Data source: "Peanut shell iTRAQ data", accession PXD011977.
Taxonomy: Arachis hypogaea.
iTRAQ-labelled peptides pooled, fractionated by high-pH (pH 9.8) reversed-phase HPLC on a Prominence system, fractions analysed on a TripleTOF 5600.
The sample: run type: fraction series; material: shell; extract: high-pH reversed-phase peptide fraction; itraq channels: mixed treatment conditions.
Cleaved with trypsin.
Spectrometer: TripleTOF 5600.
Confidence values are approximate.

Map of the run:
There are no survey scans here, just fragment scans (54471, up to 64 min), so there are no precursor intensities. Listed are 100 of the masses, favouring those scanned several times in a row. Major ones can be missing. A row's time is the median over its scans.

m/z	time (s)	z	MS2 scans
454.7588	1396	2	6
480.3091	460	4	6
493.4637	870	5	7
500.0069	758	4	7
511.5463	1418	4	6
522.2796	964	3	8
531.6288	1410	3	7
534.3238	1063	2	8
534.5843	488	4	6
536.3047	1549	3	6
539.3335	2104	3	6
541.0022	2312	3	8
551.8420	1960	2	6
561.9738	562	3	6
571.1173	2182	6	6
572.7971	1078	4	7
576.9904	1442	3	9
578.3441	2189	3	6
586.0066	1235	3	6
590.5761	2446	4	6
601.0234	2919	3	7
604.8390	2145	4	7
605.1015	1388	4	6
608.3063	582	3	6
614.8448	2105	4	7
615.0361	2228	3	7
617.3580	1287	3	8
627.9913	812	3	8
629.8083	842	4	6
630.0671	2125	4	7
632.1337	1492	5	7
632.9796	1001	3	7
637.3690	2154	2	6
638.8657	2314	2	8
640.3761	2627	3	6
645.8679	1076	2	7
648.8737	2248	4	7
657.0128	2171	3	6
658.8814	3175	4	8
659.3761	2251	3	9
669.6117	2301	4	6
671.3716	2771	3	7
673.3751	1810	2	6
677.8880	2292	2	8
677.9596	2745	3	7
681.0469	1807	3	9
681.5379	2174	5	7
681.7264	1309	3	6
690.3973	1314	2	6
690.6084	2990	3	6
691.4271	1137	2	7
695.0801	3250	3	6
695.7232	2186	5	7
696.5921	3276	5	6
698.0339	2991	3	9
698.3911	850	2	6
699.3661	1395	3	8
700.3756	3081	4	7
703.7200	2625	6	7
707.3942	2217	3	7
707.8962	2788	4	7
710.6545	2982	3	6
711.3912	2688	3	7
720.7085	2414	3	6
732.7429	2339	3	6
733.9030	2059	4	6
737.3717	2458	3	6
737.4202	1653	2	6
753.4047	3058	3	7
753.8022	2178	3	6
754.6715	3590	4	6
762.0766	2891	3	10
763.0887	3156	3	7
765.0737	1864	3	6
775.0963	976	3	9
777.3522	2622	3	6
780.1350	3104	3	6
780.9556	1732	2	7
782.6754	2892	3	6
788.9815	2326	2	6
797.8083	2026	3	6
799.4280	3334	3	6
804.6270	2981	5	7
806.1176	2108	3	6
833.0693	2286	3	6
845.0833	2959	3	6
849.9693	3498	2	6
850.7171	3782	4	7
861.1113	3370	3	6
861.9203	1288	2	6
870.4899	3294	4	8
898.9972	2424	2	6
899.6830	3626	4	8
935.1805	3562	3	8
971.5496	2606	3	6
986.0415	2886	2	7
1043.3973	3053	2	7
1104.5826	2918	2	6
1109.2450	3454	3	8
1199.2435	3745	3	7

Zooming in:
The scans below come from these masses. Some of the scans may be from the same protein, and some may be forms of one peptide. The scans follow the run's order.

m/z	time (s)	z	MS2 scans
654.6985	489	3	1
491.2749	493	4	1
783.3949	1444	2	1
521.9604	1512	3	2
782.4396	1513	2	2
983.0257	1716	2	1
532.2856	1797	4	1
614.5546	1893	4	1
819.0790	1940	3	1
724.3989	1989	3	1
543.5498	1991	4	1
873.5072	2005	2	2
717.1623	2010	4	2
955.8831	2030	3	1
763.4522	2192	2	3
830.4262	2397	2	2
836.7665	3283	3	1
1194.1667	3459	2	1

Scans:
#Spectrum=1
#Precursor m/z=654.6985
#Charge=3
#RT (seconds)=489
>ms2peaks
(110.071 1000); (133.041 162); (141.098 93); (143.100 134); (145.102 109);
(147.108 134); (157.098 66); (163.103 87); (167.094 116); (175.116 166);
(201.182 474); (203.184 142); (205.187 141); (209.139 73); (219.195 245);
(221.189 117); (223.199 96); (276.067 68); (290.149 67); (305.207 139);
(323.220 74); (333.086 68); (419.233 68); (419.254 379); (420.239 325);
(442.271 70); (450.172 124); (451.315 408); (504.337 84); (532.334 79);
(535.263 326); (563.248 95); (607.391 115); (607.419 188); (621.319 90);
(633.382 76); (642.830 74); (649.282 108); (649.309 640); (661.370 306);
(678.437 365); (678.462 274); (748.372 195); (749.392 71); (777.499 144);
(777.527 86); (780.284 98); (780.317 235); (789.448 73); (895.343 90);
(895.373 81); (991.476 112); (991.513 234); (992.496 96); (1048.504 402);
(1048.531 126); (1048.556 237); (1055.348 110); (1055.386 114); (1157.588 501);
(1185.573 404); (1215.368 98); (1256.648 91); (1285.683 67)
Peptide: (itraq8)-NLEAGSDGHVAGVK(itraq8) (0.99)
Source protein: monodehydroascorbate reductase (NADH) (Ahy_B03g064228, A0A444ZZ66)
Assignments:
110.071	imm H
419.254	b1
451.315	y1
504.337	a2
532.334	b2
607.419	y3
633.382	a3
642.830	b10(2+)
661.370	b3
678.437	y4
777.527	y5
789.448	b5
991.513	b7
1048.531	b8
1157.588	a9
1185.573	b9

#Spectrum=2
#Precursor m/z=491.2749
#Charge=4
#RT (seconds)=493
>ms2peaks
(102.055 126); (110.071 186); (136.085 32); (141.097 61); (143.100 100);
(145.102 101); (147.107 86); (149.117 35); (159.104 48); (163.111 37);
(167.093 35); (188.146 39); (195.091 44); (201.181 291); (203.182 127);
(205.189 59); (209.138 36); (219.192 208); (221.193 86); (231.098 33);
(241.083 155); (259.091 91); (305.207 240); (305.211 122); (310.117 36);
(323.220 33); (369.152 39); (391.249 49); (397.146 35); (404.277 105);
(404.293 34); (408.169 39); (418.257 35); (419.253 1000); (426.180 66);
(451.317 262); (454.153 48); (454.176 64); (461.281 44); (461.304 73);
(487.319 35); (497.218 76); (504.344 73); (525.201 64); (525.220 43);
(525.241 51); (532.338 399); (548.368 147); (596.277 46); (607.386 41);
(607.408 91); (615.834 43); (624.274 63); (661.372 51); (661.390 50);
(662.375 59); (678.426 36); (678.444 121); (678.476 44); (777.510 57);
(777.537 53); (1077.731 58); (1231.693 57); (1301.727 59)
Same neutral mass as scan 1, in a different charge state and at about the same time. Recurring here: that scan's b1, b2, y1, y3, y4 and y5.
Peptide: (itraq8)-NLEAGSDGHVAGVK(itraq8) (0.99)
Source protein: monodehydroascorbate reductase (NADH) (Ahy_B03g064228, A0A444ZZ66)
Assignments:
102.055	imm E
110.071	imm H
305.211	tag ion
397.146	int(SDGH)
419.253	b1
451.317	y1
504.344	a2
532.338	b2
607.408	y3
615.834	y10(2+)
678.444	y4
777.510	y5

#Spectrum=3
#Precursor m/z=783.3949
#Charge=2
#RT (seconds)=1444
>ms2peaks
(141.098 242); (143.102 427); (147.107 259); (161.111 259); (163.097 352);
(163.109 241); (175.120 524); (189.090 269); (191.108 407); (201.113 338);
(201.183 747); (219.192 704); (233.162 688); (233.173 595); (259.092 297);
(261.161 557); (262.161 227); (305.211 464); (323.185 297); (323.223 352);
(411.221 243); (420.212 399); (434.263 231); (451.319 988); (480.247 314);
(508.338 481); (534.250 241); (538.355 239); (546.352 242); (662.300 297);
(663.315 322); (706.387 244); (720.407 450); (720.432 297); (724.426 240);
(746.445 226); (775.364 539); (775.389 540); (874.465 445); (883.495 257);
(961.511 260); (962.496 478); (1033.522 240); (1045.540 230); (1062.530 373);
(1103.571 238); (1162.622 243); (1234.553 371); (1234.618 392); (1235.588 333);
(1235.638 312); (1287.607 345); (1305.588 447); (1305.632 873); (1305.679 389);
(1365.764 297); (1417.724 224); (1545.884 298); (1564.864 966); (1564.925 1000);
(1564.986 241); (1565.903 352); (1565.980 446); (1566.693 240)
Peptide: FLAGDTSVLQNMNR (0.99)
Source protein: Cupin type-1 domain-containing protein (Ahy_B05g079403, A0A444Z9S0)
Assignments:
175.120	y1
233.162	a2
261.161	b2
420.212	y3
534.250	y4
662.300	y5
775.389	y6
874.465	y7
1062.530	y9
1287.607	y12-H2O
1305.632	y12

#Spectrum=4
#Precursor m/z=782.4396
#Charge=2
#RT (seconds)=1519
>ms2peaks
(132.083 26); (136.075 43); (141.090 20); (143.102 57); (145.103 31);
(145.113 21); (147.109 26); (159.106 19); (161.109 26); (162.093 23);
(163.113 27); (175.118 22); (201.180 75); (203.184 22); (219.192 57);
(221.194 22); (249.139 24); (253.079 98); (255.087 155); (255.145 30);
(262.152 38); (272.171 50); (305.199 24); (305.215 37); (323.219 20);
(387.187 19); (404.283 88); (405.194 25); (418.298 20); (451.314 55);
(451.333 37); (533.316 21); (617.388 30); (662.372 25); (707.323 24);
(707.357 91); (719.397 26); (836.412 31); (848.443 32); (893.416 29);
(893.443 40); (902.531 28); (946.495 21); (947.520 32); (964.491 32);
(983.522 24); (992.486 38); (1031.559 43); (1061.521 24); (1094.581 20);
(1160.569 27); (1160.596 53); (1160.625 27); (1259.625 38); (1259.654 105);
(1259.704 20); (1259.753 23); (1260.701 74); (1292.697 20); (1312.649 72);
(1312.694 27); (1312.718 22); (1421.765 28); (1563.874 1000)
Peptide: (itraq8)-VEEGEVFVVPR (0.90)
Source protein: Cupin type-1 domain-containing protein (Ahy_B05g079403, A0A444Z9S0)
Assignments:
175.118	y1
255.145	y2-NH3
272.171	y2
305.215	tag ion
404.283	b1
533.316	b2
617.388	y5
662.372	b3
719.397	b4
848.443	b5
902.531	y8
947.520	b6
1031.559	y9
1094.581	b7
1160.596	y10
1292.697	b9
1563.874	parent

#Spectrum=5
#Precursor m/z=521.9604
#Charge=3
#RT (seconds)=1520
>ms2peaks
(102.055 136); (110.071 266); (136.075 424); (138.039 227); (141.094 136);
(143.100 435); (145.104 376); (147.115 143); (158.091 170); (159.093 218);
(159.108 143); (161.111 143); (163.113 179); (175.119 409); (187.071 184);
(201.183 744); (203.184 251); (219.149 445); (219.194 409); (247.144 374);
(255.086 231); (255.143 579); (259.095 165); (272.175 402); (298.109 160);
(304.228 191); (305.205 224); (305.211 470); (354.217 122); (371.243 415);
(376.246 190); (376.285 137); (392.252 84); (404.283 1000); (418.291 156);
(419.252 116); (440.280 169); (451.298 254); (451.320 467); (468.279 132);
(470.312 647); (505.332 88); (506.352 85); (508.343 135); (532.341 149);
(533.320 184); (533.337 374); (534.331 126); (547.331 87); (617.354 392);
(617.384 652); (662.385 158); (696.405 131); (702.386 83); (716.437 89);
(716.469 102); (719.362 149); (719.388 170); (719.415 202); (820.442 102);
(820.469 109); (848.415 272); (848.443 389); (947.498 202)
Same neutral mass as scan 4, in a different charge state and at about the same time. The peaks in common include scan 4's b1, b2, b4, b5, b6, y1, y2 and y5.
Peptide: (itraq8)-VEEGEVFVVPR (0.99)
Source protein: Cupin type-1 domain-containing protein (Ahy_B05g079403, A0A444Z9S0)
Assignments:
102.055	imm E
158.091	y1-NH3
175.119	y1
255.143	y2-NH3
272.175	y2
354.217	y3-NH3
371.243	y3
376.285	a1
404.283	b1
470.312	y4
505.332	a2
533.320	b2
617.384	y5
716.437	y6
719.388	b4
820.442	a5
848.443	b5
947.498	b6

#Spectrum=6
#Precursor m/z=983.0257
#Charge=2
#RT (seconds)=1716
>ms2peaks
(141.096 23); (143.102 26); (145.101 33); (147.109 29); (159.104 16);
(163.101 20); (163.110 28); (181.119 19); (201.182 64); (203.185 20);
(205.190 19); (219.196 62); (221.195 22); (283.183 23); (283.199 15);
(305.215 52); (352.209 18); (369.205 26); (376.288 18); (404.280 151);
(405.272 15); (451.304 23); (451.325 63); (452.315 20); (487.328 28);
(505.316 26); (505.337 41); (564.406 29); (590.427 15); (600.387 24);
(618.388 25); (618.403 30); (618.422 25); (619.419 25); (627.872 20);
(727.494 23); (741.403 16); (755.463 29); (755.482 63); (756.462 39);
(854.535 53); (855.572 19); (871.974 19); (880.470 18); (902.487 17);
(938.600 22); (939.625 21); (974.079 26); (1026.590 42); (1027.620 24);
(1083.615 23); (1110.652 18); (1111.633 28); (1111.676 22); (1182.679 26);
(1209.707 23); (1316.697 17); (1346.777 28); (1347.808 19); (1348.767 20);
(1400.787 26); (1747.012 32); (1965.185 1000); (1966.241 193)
Peptide: unknown
Part of the spectrum fits: (itraq8)-VTLHVGDGVAFLK(itraq8), 2+, precursor 982.60. Ions: y2 564.406, b5 854.535, y6 938.600, b7 1026.590, b8 1083.615, y8 1110.652, b9 1182.679, y9 1209.707, y10 1346.777, b11 1400.787

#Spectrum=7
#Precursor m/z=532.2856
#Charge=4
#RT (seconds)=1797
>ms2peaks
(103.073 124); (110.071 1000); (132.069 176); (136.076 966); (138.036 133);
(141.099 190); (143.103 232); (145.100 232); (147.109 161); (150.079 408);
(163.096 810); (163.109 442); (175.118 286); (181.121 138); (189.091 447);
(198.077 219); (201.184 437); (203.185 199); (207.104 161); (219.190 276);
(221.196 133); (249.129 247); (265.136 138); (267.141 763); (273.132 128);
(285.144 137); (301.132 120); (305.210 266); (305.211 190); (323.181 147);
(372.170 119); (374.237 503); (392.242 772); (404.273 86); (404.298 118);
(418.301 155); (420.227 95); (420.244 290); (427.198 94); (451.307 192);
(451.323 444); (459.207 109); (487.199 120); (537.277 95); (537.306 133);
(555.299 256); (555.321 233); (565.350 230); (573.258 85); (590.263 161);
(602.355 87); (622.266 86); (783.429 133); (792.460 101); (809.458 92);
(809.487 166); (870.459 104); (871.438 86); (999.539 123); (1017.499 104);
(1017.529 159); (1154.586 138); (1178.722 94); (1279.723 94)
Peptide: (itraq8)-SYLDSFHYPFNK(itraq8) (0.99)
Source protein: mannosyl-glycoprotein endo-beta-N-acetylglucosaminidase (Ahy_B07g088062, A0A444YDK8)
Assignments:
110.071	imm H
136.076	imm Y
372.170	int(SFH)
392.242	b1
451.323	y1
487.199	int(DSFH)
537.306	b2-H2O
555.299	b2
783.429	b4
792.460	y4-NH3
809.487	y4
870.459	b5
1017.529	b6
1154.586	b7

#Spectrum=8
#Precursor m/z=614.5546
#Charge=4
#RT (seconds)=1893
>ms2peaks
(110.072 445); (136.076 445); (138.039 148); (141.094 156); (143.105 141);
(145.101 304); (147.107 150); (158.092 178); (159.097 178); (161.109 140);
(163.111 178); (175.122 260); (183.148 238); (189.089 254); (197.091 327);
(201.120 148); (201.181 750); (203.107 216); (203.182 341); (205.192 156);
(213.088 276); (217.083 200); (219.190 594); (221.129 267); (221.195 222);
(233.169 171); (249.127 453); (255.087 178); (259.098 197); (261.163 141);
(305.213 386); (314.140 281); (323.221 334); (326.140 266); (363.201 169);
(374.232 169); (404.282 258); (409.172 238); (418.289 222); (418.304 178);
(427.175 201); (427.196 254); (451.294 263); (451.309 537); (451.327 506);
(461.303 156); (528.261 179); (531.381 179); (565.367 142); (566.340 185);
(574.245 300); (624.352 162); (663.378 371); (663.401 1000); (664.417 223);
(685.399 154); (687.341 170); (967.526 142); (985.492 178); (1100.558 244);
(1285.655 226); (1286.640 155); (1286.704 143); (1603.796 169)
Peptide: (ac)-ATETFLFTSESVNEGHPDK(itraq8) (0.90)
Source protein: S-adenosylmethionine synthase (Ahy_B06g080772, A0A444YIX8)
Assignments:
110.072	imm H
197.091	b2-H2O
305.213	tag ion
326.140	b3-H2O
427.175	b4-H2O
451.327	y1
566.340	y2
574.245	b5-H2O
663.401	y3
687.341	b6-H2O
1100.558	y7
1286.640	y9
1603.796	y12

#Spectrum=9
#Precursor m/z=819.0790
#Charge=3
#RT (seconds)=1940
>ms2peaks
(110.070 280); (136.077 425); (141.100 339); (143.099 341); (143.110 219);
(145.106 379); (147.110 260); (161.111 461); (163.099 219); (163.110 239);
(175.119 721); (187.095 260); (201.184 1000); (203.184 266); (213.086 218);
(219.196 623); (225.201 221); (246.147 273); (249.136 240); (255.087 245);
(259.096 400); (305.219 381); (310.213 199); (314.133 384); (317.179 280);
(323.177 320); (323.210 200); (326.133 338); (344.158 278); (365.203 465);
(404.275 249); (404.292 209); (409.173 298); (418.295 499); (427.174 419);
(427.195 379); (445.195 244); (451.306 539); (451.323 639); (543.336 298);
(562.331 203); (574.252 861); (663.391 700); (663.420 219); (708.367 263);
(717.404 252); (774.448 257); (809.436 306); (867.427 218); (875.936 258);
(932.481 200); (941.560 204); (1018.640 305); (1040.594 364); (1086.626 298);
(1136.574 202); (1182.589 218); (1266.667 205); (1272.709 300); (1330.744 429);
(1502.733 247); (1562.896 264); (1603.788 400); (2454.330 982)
Same neutral mass as scan 8, at another charge. Shared peaks include scan 8's y1, y3 and y12.
Peptide: (ac)-ATETFLFTSESVNEGHPDK(itraq8) (0.90)
Source protein: S-adenosylmethionine synthase (Ahy_B06g080772, A0A444YIX8)
Assignments:
110.070	imm H
326.133	b3-H2O
427.174	b4-H2O
445.195	b4
451.323	y1
574.252	b5-H2O
663.391	y3
708.367	y10(2+)
867.427	y13-NH3(2+)
875.936	y13(2+)
932.481	y14(2+)
1182.589	y8-NH3
1502.733	y11
1603.788	y12

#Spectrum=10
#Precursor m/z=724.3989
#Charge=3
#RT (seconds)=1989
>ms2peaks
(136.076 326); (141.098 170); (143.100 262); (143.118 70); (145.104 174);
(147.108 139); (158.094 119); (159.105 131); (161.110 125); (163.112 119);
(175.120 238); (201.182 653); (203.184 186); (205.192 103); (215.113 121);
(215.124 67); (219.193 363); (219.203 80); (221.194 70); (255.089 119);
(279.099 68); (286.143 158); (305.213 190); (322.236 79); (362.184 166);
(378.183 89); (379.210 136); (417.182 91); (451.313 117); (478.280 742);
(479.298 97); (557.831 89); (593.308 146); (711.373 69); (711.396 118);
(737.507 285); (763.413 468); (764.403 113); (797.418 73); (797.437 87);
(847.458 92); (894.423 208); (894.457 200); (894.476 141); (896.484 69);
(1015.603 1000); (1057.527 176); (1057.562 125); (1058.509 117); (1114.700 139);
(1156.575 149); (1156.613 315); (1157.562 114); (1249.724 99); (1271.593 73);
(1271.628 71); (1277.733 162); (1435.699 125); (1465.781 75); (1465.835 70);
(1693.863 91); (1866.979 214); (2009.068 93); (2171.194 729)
Peptide: (itraq8)-K(itraq8)YDVYMGIDVFGR (0.99)
Source protein: mannosyl-glycoprotein endo-beta-N-acetylglucosaminidase (Ahy_B07g088062, A0A444YDK8)
Assignments:
136.076	imm Y
158.094	y1-NH3
175.120	y1
215.113	y2-NH3
279.099	int(YD)
305.213	tag ion
362.184	y3-NH3
379.210	y3
417.182	int(MGID)
478.280	y4
557.831	b4(2+)
593.308	y5
737.507	b1
763.413	y7
847.458	b9(2+)
894.457	y8
1015.603	b3
1057.527	y9
1156.575	y10
1271.593	y11
1277.733	b5
1465.781	b7

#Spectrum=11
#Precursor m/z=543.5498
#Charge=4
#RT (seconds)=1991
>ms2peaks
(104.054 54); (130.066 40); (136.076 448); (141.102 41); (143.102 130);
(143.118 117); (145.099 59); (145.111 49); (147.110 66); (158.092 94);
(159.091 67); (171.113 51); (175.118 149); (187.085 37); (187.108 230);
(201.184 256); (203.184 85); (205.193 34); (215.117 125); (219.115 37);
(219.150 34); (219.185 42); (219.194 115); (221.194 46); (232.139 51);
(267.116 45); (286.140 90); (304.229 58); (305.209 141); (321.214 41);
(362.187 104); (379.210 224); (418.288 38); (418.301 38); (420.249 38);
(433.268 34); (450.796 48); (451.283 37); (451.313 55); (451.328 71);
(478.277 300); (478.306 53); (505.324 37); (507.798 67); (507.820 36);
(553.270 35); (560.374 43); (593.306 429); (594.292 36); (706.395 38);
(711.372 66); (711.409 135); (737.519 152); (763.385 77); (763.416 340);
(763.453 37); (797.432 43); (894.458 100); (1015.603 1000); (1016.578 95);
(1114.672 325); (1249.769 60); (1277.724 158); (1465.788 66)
Same neutral mass as scan 10, in a different charge state and at about the same time. Shared peaks include scan 10's b5, b7, y1, y3, y4, y5, y7 and y8.
Peptide: (itraq8)-K(itraq8)YDVYMGIDVFGR (0.99)
Source protein: mannosyl-glycoprotein endo-beta-N-acetylglucosaminidase (Ahy_B07g088062, A0A444YDK8)
Assignments:
104.054	imm M
136.076	imm Y
143.118	int(GI-CO)
158.092	y1-NH3
171.113	int(GI)
175.118	y1
215.117	y2-NH3
232.139	y2
286.140	int(GID)
362.187	y3-NH3
379.210	y3
450.796	b2(2+)
478.277	y4
593.306	y5
706.395	y6
737.519	b1
763.416	y7
894.458	y8
1015.603	b3
1114.672	b4
1277.724	b5
1465.788	b7

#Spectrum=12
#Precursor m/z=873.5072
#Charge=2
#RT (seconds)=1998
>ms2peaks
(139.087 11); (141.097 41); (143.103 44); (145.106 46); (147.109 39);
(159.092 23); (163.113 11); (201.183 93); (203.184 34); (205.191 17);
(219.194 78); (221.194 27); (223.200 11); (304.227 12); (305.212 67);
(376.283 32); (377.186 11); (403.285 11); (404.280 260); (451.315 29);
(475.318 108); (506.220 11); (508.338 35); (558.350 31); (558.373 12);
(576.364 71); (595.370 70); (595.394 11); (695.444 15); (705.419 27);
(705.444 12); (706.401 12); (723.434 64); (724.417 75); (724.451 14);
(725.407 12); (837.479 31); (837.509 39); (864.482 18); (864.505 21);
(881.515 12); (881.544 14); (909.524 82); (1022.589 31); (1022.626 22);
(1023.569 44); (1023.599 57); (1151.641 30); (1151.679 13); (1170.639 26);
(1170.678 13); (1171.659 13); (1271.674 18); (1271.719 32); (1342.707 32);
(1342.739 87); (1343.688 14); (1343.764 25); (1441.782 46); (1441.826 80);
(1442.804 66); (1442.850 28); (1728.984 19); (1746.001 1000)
Peptide: (itraq8)-VATFWIESGK(itraq8) (0.99)
Source protein: monodehydroascorbate reductase (NADH) (Ahy_B03g064228, A0A444ZZ66)
Assignments:
159.092	imm W
305.212	tag ion
376.283	a1
404.280	b1
451.315	y1
475.318	b2
508.338	y2
558.350	b3-H2O
576.364	b3
595.370	y3
705.419	b4-H2O
706.401	y4-H2O
723.434	b4
724.417	y4
837.509	y5
864.505	parent-H2O(2+)
881.515	a5
909.524	b5
1022.589	b6
1023.569	y6
1151.641	b7
1170.639	y7
1271.674	y8
1342.739	y9
1746.001	parent

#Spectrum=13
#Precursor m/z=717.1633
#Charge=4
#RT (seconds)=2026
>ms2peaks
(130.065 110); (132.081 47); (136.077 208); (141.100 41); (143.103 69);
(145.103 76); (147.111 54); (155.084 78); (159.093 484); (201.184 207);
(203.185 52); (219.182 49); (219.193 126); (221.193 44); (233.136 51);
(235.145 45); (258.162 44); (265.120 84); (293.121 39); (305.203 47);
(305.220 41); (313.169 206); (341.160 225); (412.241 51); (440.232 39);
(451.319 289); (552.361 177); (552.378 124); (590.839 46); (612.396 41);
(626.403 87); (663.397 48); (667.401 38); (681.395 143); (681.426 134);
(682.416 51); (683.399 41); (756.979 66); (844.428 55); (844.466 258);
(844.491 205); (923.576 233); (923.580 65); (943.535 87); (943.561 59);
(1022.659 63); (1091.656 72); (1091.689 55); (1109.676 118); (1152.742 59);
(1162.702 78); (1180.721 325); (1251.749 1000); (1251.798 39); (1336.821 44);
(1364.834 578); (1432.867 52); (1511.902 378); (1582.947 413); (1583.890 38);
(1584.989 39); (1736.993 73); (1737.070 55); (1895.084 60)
Peptide: (itraq8)-K(itraq8)ADVSAAIFAPGWVYETK(itraq8) (0.99)
Source protein: mannosyl-glycoprotein endo-beta-N-acetylglucosaminidase (Ahy_B07g088062, A0A444YDK8)
Assignments:
136.077	imm Y
159.093	imm W
341.160	int(PGW)
440.232	int(PGWV)
451.319	y1
552.361	y2
663.397	y3-H2O
681.395	y3
844.466	y4
923.576	b3
943.535	y5
1022.659	b4
1091.656	b5-H2O
1109.676	b5
1162.702	b6-H2O
1180.721	b6
1251.749	b7
1364.834	b8
1511.902	b9
1582.947	b10
1736.993	b12

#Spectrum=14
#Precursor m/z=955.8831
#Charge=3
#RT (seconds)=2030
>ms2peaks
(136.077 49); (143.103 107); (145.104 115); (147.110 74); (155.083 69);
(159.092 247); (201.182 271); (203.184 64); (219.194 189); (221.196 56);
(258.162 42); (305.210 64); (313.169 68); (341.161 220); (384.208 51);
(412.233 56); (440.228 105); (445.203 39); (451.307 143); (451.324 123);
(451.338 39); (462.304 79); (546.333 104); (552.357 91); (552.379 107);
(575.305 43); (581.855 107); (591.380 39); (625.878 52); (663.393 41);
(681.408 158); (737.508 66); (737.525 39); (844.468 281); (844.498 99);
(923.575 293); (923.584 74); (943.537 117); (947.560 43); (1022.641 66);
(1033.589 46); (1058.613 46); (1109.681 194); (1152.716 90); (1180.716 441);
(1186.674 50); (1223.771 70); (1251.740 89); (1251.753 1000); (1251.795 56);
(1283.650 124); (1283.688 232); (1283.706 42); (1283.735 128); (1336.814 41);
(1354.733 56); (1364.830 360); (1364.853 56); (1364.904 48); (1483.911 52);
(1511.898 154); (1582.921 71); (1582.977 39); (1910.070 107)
The same neutral mass as scan 13, in a different charge state and at about the same time. Shared peaks include that scan's b8, b9, b10, y1, y2, y3, y4 and y5.
Peptide: (itraq8)-K(itraq8)ADVSAAIFAPGWVYETK(itraq8) (0.99)
Source protein: mannosyl-glycoprotein endo-beta-N-acetylglucosaminidase (Ahy_B07g088062, A0A444YDK8)
Assignments:
136.077	imm Y
155.083	int(PG)
159.092	imm W
305.210	tag ion
341.161	int(PGW)
440.228	int(PGWV)
451.324	y1
546.333	b5-H2O(2+)
552.357	y2
581.855	b6-H2O(2+)
663.393	y3-H2O
681.408	y3
737.508	b1
844.468	y4
923.575	b3
943.537	y5
1022.641	b4
1109.681	b5
1152.716	a6
1180.716	b6
1251.753	b7
1283.688	y8
1354.733	y9
1364.830	b8
1483.911	a9
1511.898	b9
1582.921	b10

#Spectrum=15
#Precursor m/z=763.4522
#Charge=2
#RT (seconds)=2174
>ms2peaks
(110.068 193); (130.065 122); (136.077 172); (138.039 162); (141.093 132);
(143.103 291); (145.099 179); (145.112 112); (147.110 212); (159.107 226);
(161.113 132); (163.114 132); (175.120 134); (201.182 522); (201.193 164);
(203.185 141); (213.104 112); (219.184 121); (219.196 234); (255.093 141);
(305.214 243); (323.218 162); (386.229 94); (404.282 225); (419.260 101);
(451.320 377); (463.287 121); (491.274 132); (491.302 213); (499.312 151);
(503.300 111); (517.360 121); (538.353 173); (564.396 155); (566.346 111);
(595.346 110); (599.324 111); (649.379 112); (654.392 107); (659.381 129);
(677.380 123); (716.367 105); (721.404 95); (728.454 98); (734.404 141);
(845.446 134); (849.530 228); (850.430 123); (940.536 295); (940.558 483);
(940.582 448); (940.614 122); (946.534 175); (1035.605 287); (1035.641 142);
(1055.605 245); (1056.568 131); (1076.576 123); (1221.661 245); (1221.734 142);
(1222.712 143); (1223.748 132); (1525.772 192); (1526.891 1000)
Peptide: (itraq8)-WWGLVEK(itraq8) (0.70); (itraq8)-WWGIVEK(itraq8) (0.20)
The I/L forms fit the peaks equally well.
Source protein: mannosyl-glycoprotein endo-beta-N-acetylglucosaminidase (Ahy_B07g088062, A0A444YDK8)
Assignments for the leading candidate:
305.214	tag ion
451.320	y1
491.302	b1
649.379	a2
677.380	b2
734.404	b3
849.530	y5
946.534	b5
1035.605	y6

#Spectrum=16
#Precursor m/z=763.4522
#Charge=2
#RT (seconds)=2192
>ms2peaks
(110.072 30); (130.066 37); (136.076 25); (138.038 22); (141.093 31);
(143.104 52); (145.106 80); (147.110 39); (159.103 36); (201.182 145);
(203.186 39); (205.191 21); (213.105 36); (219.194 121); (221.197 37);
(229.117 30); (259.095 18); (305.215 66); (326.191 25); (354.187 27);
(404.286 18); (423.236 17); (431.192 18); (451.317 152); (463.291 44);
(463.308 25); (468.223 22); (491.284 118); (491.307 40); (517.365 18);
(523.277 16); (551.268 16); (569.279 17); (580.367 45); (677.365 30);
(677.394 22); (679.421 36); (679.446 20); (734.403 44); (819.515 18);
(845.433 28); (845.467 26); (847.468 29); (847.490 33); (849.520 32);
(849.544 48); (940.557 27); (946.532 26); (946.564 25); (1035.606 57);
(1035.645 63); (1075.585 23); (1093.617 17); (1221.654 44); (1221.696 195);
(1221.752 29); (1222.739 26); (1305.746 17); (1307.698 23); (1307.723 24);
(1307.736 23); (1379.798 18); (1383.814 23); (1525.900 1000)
Peptide: (itraq8)-WWGLVEK(itraq8) (0.75); (itraq8)-WWGIVEK(itraq8) (0.20)
The I/L forms fit the peaks equally well.
Source protein: mannosyl-glycoprotein endo-beta-N-acetylglucosaminidase (Ahy_B07g088062, A0A444YDK8)
Assignments for the leading candidate:
451.317	y1
463.291	a1
491.284	b1
580.367	y2
677.365	b2
679.421	y3
734.403	b3
847.468	b4
849.544	y5
946.532	b5
1035.606	y6
1075.585	b6

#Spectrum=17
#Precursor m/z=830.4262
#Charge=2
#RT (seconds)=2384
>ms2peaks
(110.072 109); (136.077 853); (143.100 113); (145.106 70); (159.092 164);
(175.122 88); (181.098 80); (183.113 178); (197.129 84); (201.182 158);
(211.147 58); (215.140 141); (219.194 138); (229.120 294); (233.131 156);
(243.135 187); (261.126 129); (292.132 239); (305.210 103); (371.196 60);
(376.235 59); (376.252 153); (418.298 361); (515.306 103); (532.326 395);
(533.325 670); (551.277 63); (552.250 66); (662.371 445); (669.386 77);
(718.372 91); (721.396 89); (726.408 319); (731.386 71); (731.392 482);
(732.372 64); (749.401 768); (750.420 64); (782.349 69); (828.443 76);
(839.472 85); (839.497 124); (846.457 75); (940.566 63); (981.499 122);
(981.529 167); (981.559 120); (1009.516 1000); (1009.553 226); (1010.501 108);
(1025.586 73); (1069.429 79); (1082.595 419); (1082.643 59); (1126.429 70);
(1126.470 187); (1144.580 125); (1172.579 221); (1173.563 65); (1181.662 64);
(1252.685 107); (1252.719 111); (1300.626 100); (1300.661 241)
Peptide: (itraq8)-LDESPYYQLEV (0.99)
Source protein: mannosyl-glycoprotein endo-beta-N-acetylglucosaminidase (Ahy_B07g088062, A0A444YDK8)
Assignments:
136.077	imm Y
215.140	int(LE-CO)
229.120	y2-H2O
233.131	int(PY-CO)
243.135	int(LE)
261.126	int(PY)
292.132	int(YQ)
371.196	int(QLE)
418.298	b1
533.325	b2
552.250	int(PYYQ)
662.371	b3
731.386	b4-H2O
749.401	b4
828.443	b5-H2O
846.457	b5
1009.516	b6
1144.580	a7
1172.579	b7

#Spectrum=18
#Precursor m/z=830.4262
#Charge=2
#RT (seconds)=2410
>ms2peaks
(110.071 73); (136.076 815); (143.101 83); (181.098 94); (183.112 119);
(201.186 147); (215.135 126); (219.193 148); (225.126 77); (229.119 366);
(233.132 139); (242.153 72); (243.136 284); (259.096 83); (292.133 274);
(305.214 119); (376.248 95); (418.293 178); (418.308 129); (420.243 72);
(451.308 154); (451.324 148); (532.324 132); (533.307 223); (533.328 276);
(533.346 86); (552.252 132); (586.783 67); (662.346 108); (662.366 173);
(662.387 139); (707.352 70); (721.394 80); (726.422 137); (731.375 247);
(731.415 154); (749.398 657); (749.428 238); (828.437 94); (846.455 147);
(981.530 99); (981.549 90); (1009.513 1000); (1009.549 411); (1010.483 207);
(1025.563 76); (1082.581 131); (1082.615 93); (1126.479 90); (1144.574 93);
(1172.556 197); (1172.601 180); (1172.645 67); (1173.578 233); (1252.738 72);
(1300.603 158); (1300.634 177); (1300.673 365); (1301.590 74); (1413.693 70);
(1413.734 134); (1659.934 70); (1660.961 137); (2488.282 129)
The same precursor as scan 17 and at about the same time. The peaks in common include that scan's b1, b2, b3, b4, b5, b6 and b7.
Peptide: (itraq8)-LDESPYYQLEV (0.99)
Source protein: mannosyl-glycoprotein endo-beta-N-acetylglucosaminidase (Ahy_B07g088062, A0A444YDK8)
Assignments:
136.076	imm Y
229.119	y2-H2O
305.214	tag ion
418.293	b1
533.328	b2
662.366	b3
731.375	b4-H2O
749.398	b4
828.437	b5-H2O
846.455	b5
1009.513	b6
1144.574	a7
1172.556	b7
1300.634	b8
1413.734	b9

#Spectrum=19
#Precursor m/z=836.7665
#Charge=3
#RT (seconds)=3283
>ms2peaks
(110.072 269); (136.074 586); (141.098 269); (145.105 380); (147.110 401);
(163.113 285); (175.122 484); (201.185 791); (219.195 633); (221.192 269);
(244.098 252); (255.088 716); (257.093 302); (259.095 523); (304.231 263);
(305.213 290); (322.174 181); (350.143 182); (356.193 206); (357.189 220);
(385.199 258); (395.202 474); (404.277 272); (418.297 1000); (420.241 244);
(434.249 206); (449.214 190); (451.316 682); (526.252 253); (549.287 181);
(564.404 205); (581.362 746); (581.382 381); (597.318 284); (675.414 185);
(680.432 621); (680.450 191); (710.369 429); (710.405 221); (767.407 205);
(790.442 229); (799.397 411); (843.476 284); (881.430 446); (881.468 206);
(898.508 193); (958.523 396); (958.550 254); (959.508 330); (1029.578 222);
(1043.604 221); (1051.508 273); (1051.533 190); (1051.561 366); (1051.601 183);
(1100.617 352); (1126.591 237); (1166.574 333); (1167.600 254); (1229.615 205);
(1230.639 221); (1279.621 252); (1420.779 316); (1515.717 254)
Peptide: (itraq8)-IYVYDAAEIDGLNQLMYGR (0.99)
Source protein: Exostosin GT47 domain-containing protein (Ahy_B06g085214, A0A444YTW2)
Assignments:
136.074	imm Y
175.122	y1
305.213	tag ion
356.193	int(LNQ)
395.202	y3
418.297	b1
526.252	y4
581.362	b2
680.432	b3
843.476	b4
881.430	y7
958.523	b5
1051.533	y9
1166.574	y10
1229.615	b8

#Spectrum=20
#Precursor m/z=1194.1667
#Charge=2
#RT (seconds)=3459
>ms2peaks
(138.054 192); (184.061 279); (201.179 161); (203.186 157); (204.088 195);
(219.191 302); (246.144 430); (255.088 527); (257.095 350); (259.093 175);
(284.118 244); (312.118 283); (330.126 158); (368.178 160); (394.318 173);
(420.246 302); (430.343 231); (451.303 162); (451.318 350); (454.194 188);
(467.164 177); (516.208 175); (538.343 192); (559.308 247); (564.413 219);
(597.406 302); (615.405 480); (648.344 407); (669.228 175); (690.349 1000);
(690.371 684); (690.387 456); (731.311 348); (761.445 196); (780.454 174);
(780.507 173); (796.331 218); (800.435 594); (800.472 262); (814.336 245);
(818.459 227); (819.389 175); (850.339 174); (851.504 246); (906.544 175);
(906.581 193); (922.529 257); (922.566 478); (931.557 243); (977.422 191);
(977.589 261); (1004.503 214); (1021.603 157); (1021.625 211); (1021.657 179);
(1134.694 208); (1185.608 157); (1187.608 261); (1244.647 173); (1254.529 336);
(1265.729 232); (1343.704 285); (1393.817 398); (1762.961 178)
Peptide: (itraq8)-DLDLGILVDSLEPPVNFAR (0.90)
Source protein: mitogen-activated protein kinase kinase (Ahy_A03g013743, A0A445DW40)
Assignments:
420.246	b1
648.344	b3
761.445	b4
800.435	y7
818.459	b5
931.557	b6
1244.647	y11
1343.704	y12

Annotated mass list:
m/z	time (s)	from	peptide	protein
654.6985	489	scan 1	(itraq8)-NLEAGSDGHVAGVK(itraq8)	monodehydroascorbate reductase (NADH) (A0A444ZZ66)
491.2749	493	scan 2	(itraq8)-NLEAGSDGHVAGVK(itraq8)	monodehydroascorbate reductase (NADH) (A0A444ZZ66)
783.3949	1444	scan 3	FLAGDTSVLQNMNR	Cupin type-1 domain-containing protein (A0A444Z9S0)
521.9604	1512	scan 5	(itraq8)-VEEGEVFVVPR	Cupin type-1 domain-containing protein (A0A444Z9S0)
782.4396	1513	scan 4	(itraq8)-VEEGEVFVVPR	Cupin type-1 domain-containing protein (A0A444Z9S0)
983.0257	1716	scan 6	not assigned	-
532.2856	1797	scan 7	(itraq8)-SYLDSFHYPFNK(itraq8)	mannosyl-glycoprotein endo-beta-N-acetylglucosaminidase (A0A444YDK8)
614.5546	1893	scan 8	(ac)-ATETFLFTSESVNEGHPDK(itraq8)	S-adenosylmethionine synthase (A0A444YIX8)
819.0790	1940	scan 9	(ac)-ATETFLFTSESVNEGHPDK(itraq8)	S-adenosylmethionine synthase (A0A444YIX8)
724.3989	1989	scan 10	(itraq8)-K(itraq8)YDVYMGIDVFGR	mannosyl-glycoprotein endo-beta-N-acetylglucosaminidase (A0A444YDK8)
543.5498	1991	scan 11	(itraq8)-K(itraq8)YDVYMGIDVFGR	mannosyl-glycoprotein endo-beta-N-acetylglucosaminidase (A0A444YDK8)
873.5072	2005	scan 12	(itraq8)-VATFWIESGK(itraq8)	monodehydroascorbate reductase (NADH) (A0A444ZZ66)
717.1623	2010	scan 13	(itraq8)-K(itraq8)ADVSAAIFAPGWVYETK(itraq8)	mannosyl-glycoprotein endo-beta-N-acetylglucosaminidase (A0A444YDK8)
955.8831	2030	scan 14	(itraq8)-K(itraq8)ADVSAAIFAPGWVYETK(itraq8)	mannosyl-glycoprotein endo-beta-N-acetylglucosaminidase (A0A444YDK8)
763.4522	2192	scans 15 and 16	(itraq8)-WWGLVEK(itraq8) (I or L uncertain)	mannosyl-glycoprotein endo-beta-N-acetylglucosaminidase (A0A444YDK8)
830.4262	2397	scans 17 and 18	(itraq8)-LDESPYYQLEV	mannosyl-glycoprotein endo-beta-N-acetylglucosaminidase (A0A444YDK8)
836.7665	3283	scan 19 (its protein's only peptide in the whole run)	(itraq8)-IYVYDAAEIDGLNQLMYGR	Exostosin GT47 domain-containing protein (A0A444YTW2) (rests on one peptide)
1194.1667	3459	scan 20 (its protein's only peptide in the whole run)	(itraq8)-DLDLGILVDSLEPPVNFAR	mitogen-activated protein kinase kinase (A0A445DW40) (rests on one peptide)

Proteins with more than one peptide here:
- Scans 1, 2 and 12: 2 peptides of monodehydroascorbate reductase (NADH) (Ahy_B03g064228, A0A444ZZ66). These scans cover residues 283-296 and 433-442 of its 497 residues.
- Scans 3, 4 and 5: 2 peptides of Cupin type-1 domain-containing protein (Ahy_B05g079403, A0A444Z9S0). These scans cover residues 332-342 and 373-386 of its 659 residues.
- Scans 7, 10, 11, 13, 14, 15, 16, 17 and 18: 5 peptides of mannosyl-glycoprotein endo-beta-N-acetylglucosaminidase (Ahy_B07g088062, A0A444YDK8). These scans cover residues 519-530, 744-756, 775-792, 804-810 and 1135-1145 of its 1145 residues.